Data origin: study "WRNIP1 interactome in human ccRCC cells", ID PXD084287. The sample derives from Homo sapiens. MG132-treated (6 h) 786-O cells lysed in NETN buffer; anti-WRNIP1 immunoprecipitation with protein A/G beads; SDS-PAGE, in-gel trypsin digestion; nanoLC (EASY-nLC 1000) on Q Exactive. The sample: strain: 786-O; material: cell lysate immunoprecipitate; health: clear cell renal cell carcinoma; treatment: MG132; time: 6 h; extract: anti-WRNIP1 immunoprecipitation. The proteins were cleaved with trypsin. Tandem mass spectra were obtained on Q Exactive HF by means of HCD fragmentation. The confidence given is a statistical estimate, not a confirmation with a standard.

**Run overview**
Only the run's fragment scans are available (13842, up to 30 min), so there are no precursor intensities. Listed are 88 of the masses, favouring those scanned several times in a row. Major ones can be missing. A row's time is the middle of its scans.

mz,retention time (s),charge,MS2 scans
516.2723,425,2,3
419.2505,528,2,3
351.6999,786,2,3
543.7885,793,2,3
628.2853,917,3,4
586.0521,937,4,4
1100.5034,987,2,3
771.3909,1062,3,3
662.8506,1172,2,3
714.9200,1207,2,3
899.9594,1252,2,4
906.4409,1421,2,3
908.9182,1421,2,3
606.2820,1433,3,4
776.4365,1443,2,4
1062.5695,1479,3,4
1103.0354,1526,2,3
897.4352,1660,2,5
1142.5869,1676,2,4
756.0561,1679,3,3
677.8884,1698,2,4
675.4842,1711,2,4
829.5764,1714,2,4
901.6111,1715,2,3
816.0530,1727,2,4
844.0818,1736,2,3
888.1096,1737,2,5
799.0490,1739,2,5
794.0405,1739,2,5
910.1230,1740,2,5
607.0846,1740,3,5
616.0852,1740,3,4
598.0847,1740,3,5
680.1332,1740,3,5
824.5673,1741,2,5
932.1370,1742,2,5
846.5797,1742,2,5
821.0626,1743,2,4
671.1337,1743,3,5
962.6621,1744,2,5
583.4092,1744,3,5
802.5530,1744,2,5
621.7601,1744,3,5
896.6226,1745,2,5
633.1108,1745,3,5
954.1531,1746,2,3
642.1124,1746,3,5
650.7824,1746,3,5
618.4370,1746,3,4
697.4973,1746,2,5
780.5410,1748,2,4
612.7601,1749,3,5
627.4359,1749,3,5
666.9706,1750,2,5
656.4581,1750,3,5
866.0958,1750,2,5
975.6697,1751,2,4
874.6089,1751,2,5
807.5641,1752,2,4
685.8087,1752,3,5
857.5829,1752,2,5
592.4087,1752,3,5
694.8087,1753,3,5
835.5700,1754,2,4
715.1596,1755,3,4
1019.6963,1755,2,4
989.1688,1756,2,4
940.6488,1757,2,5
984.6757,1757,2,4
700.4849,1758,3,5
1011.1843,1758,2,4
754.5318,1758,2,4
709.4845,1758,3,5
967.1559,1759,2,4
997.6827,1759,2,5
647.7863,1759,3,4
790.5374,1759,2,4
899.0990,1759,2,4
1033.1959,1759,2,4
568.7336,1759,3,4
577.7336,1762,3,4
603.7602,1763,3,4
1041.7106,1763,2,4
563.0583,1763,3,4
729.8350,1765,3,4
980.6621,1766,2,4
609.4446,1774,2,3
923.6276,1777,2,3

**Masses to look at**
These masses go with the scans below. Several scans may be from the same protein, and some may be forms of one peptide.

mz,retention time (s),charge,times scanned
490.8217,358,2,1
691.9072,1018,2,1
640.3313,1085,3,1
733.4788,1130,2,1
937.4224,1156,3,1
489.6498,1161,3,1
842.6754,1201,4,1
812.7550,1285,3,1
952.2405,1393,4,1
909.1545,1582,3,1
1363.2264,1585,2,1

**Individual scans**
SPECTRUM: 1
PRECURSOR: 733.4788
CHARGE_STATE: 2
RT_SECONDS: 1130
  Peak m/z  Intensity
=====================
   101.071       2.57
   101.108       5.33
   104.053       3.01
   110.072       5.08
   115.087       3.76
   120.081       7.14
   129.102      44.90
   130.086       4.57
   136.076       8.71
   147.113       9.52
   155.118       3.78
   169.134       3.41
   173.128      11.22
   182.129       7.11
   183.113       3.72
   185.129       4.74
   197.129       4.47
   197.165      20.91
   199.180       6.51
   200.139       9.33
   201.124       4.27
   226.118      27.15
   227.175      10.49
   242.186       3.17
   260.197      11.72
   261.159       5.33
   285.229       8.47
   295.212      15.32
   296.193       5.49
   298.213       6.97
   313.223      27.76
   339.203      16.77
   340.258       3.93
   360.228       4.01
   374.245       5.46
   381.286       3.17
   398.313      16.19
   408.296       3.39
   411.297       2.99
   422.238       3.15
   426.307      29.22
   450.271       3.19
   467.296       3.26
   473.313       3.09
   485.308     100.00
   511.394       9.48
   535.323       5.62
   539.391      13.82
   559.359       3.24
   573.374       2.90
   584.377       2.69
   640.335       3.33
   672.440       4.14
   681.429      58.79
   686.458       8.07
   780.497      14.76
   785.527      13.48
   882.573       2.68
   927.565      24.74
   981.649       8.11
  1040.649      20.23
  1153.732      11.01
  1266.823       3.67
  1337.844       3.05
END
Explained peaks: 101.071 Q immonium, 101.108 a1, 120.081 F immonium, 129.102 y1-H2O, 130.086 y1-NH3, 147.113 y1, 169.134 internal-VP-CO, 182.129 b2-H2O, 183.113 b2-NH3, 185.129 internal-AI, 197.129 internal-VP, 199.180 internal-II-CO, 200.139 b2, 226.118 internal-PQ, 227.175 internal-II, 242.186 y2-H2O, 260.197 y2, 261.159 internal-IF, 285.229 a3, 295.212 b3-H2O, 296.193 b3-NH3, 298.213 internal-AII, 313.223 b3, 339.203 internal-PQL, 340.258 internal-III, 360.228 internal-IFV, 374.245 internal-IIF, 398.313 a4, 408.296 b4-H2O, 411.297 internal-AIII, 422.238 internal-PVPQ, 426.307 b4, 467.296 y4-H2O, 473.313 internal-IIFV, 485.308 y4, 511.394 a5, 535.323 internal-PVPQL, 539.391 b5, 584.377 y5, 681.429 y6, 686.458 b6, 780.497 y7, 785.527 b7, 882.573 b8, 927.565 y8, 981.649 b9, 1040.649 y9, 1153.732 y10, 1266.823 y11, 1337.844 y12
Assignment: KAIIIFVPVPQLK, probability 99%
Protein: Small ribosomal subunit protein eS7 (RPS7, P62081)

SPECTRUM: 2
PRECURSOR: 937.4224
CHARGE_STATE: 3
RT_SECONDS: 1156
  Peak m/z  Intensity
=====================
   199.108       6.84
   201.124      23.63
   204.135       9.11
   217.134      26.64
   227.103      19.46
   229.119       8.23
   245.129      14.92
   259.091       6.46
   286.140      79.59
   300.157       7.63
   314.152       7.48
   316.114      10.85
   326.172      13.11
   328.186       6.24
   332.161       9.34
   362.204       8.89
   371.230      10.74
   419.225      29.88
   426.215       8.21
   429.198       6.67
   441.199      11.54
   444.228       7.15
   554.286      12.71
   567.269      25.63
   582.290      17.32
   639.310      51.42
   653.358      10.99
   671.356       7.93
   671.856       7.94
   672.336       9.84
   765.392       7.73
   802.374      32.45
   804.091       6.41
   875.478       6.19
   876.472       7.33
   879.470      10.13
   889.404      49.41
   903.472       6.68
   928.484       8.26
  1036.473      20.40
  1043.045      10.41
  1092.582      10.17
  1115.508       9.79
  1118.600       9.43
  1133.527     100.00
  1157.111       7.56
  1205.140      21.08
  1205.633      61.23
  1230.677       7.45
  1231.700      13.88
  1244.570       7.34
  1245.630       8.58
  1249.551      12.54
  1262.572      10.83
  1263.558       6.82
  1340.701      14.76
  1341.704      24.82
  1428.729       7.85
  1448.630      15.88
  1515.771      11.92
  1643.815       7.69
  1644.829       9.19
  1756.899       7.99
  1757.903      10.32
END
Explained peaks: nothing assigned
Assignment: no confident match

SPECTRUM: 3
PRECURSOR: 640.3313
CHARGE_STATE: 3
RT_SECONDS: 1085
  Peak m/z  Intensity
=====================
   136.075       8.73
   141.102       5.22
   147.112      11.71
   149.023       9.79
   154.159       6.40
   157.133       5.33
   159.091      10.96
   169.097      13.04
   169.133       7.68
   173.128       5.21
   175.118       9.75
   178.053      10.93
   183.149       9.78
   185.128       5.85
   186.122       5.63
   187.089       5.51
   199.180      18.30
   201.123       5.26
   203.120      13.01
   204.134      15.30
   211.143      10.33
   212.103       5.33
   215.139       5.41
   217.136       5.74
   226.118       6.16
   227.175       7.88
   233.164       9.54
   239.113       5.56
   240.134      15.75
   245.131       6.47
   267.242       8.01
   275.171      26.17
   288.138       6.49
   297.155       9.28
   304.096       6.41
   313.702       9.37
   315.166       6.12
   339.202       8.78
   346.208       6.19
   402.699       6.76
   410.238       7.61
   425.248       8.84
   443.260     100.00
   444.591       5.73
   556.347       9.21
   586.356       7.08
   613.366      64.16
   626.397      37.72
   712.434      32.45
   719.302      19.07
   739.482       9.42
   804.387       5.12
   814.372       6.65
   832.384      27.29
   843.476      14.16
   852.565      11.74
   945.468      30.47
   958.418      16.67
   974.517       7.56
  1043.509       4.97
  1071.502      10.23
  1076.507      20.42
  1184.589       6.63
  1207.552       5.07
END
Explained peaks: 141.102 internal-PA-CO, 147.112 y1, 169.097 internal-PA, 183.149 internal-LP-CO, 186.122 y2-H2O, 199.180 internal-IL-CO, 204.134 y2, 211.143 internal-LP, 217.136 internal-LM-CO, 227.175 internal-IL, 240.134 internal-PAA, 245.131 internal-LM, 275.171 y3, 288.138 internal-MVG, 297.155 internal-PAAG, 304.096 internal-EC(pam), 339.202 internal-GLPA, 346.208 y4, 443.260 y5, 556.347 y6, 613.366 y7, 712.434 y8, 719.302 b6, 804.387 a7, 814.372 b7-H2O, 832.384 b7, 843.476 y9, 945.468 b8, 974.517 y10, 1076.507 b9, 1207.552 b10
Assignment: SKAEC(pam)EILMMVGLPAAGK, probability 70%
Protein: Heterogeneous nuclear ribonucleoprotein U-like protein 1 (HNRNPUL1, Q9BUJ2), if the peptide is right

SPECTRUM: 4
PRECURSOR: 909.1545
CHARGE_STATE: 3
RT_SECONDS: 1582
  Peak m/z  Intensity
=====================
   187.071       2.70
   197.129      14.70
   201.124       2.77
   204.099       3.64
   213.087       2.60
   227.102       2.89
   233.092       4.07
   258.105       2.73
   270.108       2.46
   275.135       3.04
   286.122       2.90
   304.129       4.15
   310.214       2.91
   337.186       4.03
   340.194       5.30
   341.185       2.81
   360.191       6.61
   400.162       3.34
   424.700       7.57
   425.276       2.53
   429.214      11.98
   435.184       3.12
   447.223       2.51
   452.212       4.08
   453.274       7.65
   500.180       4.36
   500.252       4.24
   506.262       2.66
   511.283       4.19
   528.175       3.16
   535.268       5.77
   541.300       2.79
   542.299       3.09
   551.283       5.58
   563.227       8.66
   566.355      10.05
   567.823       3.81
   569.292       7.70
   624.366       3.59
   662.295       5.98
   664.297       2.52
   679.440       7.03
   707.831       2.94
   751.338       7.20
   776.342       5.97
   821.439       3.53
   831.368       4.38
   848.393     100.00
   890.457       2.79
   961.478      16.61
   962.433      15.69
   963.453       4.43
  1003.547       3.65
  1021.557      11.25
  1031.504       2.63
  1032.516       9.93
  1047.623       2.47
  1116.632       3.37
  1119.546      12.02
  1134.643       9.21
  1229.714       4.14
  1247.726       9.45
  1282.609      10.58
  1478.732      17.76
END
Explained peaks: 197.129 internal-VP, 201.124 b2, 213.087 internal-PD, 227.102 internal-PE, 270.108 internal-GPD, 310.214 internal-LPV, 337.186 b4-H2O, 360.191 internal-PVY, 424.700 y7++, 447.223 internal-PVYS, 452.212 b5-H2O, 453.274 internal-PELI, 535.268 y4, 541.300 a6, 551.283 b6-H2O, 566.355 internal-PELII, 569.292 b6, 679.440 internal-PELIIL, 751.338 y6, 831.368 y7-NH3, 848.393 y7, 890.457 b9-H2O, 961.478 y8, 1003.547 b10-H2O, 1021.557 b10, 1032.516 y9, 1116.632 b11-H2O, 1119.546 y10, 1134.643 b11, 1229.714 b12-H2O, 1247.726 b12, 1282.609 y11, 1478.732 y13
Assignment: SLGPDVPELIILPVYSALPSEMQTR, probability 99%
Protein: ATP-dependent RNA helicase DHX8 (DHX8, Q14562)

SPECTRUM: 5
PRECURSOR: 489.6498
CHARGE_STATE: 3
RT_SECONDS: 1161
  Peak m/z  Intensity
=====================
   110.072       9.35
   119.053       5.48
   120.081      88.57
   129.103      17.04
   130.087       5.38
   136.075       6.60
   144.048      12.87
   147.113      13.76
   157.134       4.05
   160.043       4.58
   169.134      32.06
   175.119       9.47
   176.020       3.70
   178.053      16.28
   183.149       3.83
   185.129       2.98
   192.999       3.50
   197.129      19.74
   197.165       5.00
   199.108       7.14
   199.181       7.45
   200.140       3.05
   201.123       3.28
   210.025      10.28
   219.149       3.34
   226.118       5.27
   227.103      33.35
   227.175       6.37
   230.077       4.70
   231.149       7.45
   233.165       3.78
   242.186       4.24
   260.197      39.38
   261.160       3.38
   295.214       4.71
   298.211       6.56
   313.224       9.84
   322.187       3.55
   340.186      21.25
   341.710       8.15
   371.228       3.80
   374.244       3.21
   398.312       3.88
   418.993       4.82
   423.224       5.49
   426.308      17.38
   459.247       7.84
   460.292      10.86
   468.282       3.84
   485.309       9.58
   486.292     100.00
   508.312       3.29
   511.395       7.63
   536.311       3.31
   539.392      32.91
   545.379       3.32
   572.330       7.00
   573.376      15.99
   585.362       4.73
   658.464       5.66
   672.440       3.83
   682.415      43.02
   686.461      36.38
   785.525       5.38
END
Against scan 1, this peptide measures about 0.98 Da heavier. Recurring here: that scan's b2, b3, b4, b5, b6, b7, y1 and y2. Shifted by that mass: that scan's y4 to 486.292, y5 to 585.362, y6 to 682.415.
Explained peaks: 120.081 F immonium, 129.103 y1-H2O, 130.087 y1-NH3, 147.113 y1, 157.134 internal-AI-CO, 169.134 internal-VP-CO, 185.129 internal-AI, 197.129 internal-VP, 199.108 internal-PQ(deam)-CO, 199.181 internal-II-CO, 200.140 b2, 227.103 internal-PQ(deam), 227.175 internal-II, 233.165 internal-IF-CO, 242.186 y2-H2O, 260.197 y2, 261.160 internal-IF, 295.214 b3-H2O, 298.211 internal-AII, 313.224 b3, 340.186 internal-PQ(deam)L, 341.710 y6++, 371.228 y3-H2O, 374.244 internal-IIF, 398.312 a4, 423.224 internal-PVPQ(deam), 426.308 b4, 468.282 y4-H2O, 486.292 y4, 511.395 a5, 536.311 internal-PVPQ(deam)L, 539.392 b5, 585.362 y5, 658.464 a6, 682.415 y6, 686.461 b6, 785.525 b7
Assignment: KAIIIFVPVPQ(deam)LK, probability 98%
Protein: Small ribosomal subunit protein eS7 (RPS7, P62081)

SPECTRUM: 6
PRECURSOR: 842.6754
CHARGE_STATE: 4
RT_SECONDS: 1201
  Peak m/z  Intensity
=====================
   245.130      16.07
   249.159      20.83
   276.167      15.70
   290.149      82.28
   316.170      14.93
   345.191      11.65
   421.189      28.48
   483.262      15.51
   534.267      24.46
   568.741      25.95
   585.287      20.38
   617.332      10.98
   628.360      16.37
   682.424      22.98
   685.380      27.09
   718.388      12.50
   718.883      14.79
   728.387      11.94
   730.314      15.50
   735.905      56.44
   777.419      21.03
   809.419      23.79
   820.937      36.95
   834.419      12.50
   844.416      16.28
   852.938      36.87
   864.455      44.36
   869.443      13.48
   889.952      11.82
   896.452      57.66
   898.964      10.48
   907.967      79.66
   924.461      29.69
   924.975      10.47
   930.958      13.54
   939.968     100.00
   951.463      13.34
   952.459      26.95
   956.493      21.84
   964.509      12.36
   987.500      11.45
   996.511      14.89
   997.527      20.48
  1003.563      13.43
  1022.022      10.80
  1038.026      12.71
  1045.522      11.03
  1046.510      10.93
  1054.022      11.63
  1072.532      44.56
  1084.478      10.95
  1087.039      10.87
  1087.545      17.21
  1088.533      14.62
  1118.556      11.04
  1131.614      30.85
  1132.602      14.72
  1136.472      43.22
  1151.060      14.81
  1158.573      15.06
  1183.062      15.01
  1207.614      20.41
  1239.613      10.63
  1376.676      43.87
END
Explained peaks: 245.130 internal-MI, 290.149 b3, 316.170 internal-AMI, 421.189 b4, 628.360 y12++, 682.424 y6, 685.380 y13++, 735.905 y14++, 777.419 y15-CH4SO++, 809.419 y15++, 820.937 y16-CH4SO++, 844.416 y16-NH3++, 852.938 y16++, 864.455 y17-CH4SO++, 869.443 y24+++, 896.452 y17++, 907.967 y18-CH4SO++, 930.958 y18-H2O++, 939.968 y18++, 964.509 y19-CH4SO++, 987.500 y19-H2O++, 996.511 y19++, 1003.563 b9, 1022.022 y20-CH4SO++, 1054.022 y20++, 1118.556 y21++, 1132.602 b10, 1151.060 y22-CH4SO++, 1183.062 y22++, 1207.614 y23-CH4SO++, 1239.613 y23++, 1376.676 b12
Assignment: AFAMIIDKLEEDISSSM(ox)TNSTAASRPPVTLR, probability 99%
Protein: Poly(rC)-binding protein 2 (PCBP2, Q15366)

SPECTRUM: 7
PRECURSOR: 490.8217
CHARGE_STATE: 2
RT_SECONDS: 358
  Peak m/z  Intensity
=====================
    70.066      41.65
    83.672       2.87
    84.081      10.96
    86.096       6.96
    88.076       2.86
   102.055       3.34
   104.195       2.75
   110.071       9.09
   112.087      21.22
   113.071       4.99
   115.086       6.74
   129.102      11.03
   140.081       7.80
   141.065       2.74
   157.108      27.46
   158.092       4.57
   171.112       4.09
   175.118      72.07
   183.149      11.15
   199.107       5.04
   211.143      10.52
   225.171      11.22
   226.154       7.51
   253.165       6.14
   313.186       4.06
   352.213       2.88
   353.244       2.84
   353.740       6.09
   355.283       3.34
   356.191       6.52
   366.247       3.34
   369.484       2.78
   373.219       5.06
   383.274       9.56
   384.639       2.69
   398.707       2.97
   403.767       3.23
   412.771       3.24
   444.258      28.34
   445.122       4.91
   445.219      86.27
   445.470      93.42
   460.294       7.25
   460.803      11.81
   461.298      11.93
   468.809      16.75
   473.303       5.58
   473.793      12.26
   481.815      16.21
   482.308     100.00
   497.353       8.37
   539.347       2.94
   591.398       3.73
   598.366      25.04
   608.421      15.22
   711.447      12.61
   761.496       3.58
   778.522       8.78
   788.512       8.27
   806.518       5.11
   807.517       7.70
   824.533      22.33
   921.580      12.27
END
Explained peaks: 70.066 P immonium, 84.081 K-NH3 immonium, 86.096 L/I immonium, 112.087 R-NH3 immonium, 157.108 y1-H2O, 158.092 y1-NH3, 171.112 internal-PT-CO, 175.118 y1, 183.149 internal-LP-CO, 199.107 internal-PT, 211.143 internal-LP, 226.154 internal-PK, 253.165 b2-NH3, 353.244 b6++, 355.283 a3, 356.191 y3-NH3, 366.247 b3-NH3, 373.219 y3, 383.274 b3, 403.767 b7++, 412.771 y7++, 481.815 parent-H2O++, 482.308 parent-NH3++, 591.398 b5-NH3, 598.366 y5, 608.421 b5, 711.447 y6, 788.512 b7-H2O, 806.518 b7, 807.517 y7-NH3, 824.533 y7
Assignment: RILPKPTR, probability 99%
Protein: Small ribosomal subunit protein eS7 (RPS7, P62081)

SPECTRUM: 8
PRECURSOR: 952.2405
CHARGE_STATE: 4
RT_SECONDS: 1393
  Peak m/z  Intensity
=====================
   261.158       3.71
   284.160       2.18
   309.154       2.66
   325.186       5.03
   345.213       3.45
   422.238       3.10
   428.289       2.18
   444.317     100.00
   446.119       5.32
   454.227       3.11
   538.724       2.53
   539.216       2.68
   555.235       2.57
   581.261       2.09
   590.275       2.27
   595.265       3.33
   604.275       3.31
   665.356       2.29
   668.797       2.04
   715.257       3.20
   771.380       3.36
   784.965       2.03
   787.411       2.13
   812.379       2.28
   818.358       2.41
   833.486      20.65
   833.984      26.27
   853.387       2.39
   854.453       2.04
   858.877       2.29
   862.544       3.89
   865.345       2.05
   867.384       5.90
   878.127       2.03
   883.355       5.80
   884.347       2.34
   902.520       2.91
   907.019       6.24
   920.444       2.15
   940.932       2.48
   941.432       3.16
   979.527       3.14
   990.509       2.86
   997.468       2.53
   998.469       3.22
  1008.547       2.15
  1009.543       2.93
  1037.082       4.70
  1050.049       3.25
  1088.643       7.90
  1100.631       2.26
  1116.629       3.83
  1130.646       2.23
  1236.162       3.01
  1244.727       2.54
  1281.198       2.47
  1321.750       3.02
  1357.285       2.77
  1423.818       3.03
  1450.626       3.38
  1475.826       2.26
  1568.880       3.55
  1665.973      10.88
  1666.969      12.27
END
Explained peaks: 284.160 internal-PSV, 309.154 internal-PPN, 325.186 internal-PNL, 345.213 y3, 422.238 internal-PPNI, 454.227 internal-PNLE, 538.724 b9-H2O++, 539.216 b9-NH3++, 555.235 b4, 595.265 b10-H2O++, 604.275 b10++, 668.797 b11++, 715.257 b5, 784.965 y14++, 833.486 y15++, 833.984 y15++ 13C, 858.877 b16-NH3++, 865.345 b7-H2O, 867.384 b16++, 883.355 b7, 902.520 y8, 907.019 y16++, 940.932 b17++, 941.432 b17++ 13C, 997.468 b18++, 1037.082 y18++, 1116.629 y10, 1244.727 y11, 1450.626 b13, 1568.880 y14, 1665.973 y15, 1666.969 y15 13C
Assignment: EC(cam)HKC(cam)PAPNLEGGPSVFIFPPNIKDVLMISLTPK, probability 90%

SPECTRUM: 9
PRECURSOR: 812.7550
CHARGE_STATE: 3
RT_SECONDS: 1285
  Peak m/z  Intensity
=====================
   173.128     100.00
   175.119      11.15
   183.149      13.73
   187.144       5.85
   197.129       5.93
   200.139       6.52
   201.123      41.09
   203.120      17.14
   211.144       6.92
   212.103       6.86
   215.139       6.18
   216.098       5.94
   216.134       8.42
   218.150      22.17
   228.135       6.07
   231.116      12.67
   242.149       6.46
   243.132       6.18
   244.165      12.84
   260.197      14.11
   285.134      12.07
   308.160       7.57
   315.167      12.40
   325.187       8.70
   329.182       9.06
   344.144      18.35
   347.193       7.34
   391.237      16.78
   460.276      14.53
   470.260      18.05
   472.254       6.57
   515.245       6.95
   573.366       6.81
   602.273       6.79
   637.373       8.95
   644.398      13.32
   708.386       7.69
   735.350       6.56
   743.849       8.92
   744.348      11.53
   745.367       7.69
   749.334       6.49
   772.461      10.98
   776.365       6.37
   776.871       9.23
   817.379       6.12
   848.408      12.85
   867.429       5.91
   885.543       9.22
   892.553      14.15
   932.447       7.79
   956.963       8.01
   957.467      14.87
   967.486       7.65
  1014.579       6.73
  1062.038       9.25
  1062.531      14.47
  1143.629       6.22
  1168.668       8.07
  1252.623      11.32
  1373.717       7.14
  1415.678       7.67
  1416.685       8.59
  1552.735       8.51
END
Explained peaks: 200.139 y2-H2O, 201.123 y2-NH3, 203.120 a2, 218.150 y2, 231.116 b2, 329.182 y3-H2O, 347.193 y3, 460.276 y4, 515.245 b4, 573.366 y5, 602.273 b5, 644.398 y6, 749.334 b6, 772.461 y7, 776.365 b13++, 776.871 b13++ 13C, 848.408 b7, 885.543 y8, 932.447 b16++, 1014.579 y9, 1143.629 y10, 1373.717 y12
Assignment: VMFHSFVSKTEEELQAILEAK, probability 99%
Protein: Suppressor of SWI4 1 homolog (PPAN, Q9NQ55)
Further peaks fit a co-eluting peptide: SINPLGGFVHYGEVTNDFVMLK/3 at m/z 813.08, with 260.197 y2, 315.167 b3, 391.237 y3, 637.373 y5, 967.486 y8, 1252.623 y11

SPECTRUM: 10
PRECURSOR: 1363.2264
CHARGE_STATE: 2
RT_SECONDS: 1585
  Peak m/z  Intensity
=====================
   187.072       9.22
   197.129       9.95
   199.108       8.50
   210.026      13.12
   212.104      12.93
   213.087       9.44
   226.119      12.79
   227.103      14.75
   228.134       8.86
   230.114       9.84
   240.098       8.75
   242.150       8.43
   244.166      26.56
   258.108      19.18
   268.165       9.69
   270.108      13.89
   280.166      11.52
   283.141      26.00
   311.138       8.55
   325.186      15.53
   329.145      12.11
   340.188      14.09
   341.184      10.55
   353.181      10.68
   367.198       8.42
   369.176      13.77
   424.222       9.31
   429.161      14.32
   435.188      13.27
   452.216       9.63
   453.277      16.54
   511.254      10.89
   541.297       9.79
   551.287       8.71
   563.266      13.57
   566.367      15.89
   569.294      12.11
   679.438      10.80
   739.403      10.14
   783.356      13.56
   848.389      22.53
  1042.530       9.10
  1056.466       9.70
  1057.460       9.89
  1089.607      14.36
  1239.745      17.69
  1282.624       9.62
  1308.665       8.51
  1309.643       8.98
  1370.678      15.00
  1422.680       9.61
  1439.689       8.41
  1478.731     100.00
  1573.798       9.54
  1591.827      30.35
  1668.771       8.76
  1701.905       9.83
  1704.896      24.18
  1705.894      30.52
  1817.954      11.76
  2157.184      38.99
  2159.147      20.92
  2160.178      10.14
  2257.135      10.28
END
The same neutral mass as scan 4, at another charge and at about the same time. Shared peaks include that scan's b6, y7, y11 and y13.
Explained peaks: 268.165 internal-LGP, 270.108 internal-GPD, 340.188 internal-PEL, 369.176 internal-GPDV, 452.216 b5-H2O, 541.297 a6, 551.287 b6-H2O, 569.294 b6, 679.438 internal-PELIIL, 848.389 y7, 1282.624 y11, 1478.731 y13, 1573.798 y14-H2O, 1591.827 y14, 1704.896 y15, 1705.894 y15 13C, 1817.954 y16, 2157.184 y19
Assignment: SLGPDVPELIILPVYSALPSEMQTR, probability 90%
Protein: ATP-dependent RNA helicase DHX8 (DHX8, Q14562)

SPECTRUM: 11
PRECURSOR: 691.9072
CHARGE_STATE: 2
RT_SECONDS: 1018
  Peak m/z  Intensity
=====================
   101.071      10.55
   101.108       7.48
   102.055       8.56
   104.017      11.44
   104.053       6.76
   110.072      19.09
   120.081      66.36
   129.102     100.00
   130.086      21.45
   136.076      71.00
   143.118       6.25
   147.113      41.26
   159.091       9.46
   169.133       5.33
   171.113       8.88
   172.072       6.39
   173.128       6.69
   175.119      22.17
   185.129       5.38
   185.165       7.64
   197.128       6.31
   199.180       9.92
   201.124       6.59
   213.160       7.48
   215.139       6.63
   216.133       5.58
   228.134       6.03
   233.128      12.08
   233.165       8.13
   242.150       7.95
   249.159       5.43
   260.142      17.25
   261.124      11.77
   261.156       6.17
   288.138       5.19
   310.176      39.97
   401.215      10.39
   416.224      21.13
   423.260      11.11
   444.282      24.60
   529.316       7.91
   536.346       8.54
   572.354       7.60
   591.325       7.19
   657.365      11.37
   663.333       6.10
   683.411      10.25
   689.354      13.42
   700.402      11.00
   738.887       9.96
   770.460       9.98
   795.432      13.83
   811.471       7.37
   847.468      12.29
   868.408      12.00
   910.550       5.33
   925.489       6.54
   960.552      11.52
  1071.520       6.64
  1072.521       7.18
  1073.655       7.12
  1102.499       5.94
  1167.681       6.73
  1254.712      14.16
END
Explained peaks: 101.071 Q immonium, 101.108 a1, 120.081 F immonium, 129.102 y1-H2O, 130.086 y1-NH3, 136.076 Y immonium, 147.113 y1, 173.128 internal-SL-CO, 185.165 internal-LV-CO, 201.124 internal-SL, 213.160 internal-LV, 216.133 b2, 228.134 internal-VQ, 310.176 y2, 423.260 y3, 536.346 y4, 683.411 y5, 700.402 b7, 811.471 y6, 847.468 b8, 910.550 y7, 960.552 b9, 1167.681 y10, 1254.712 y11
Assignment: KSGSLVQFLLYK, probability 99%
Protein: Melanoma-associated antigen B2 (MAGEB2, O15479)

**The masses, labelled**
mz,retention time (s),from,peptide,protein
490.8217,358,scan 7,RILPKPTR,RPS7
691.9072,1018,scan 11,KSGSLVQFLLYK,MAGEB2
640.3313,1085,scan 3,SKAEC(pam)EILMMVGLPAAGK (uncertain),"HNRNPUL1, if the peptide is right"
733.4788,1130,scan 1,KAIIIFVPVPQLK,RPS7
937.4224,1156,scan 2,no label,-
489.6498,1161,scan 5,KAIIIFVPVPQ(deam)LK,RPS7
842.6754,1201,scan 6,AFAMIIDKLEEDISSSM(ox)TNSTAASRPPVTLR,PCBP2
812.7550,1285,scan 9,VMFHSFVSKTEEELQAILEAK,PPAN
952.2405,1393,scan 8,EC(cam)HKC(cam)PAPNLEGGPSVFIFPPNIKDVLMISLTPK,-
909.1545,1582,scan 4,SLGPDVPELIILPVYSALPSEMQTR,DHX8
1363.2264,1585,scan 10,SLGPDVPELIILPVYSALPSEMQTR,DHX8

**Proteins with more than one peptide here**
- Scans 1, 5 and 7: 2 peptides of Small ribosomal subunit protein eS7 (RPS7, P62081). These scans cover residues 58-70 and 99-106 of its 194 residues.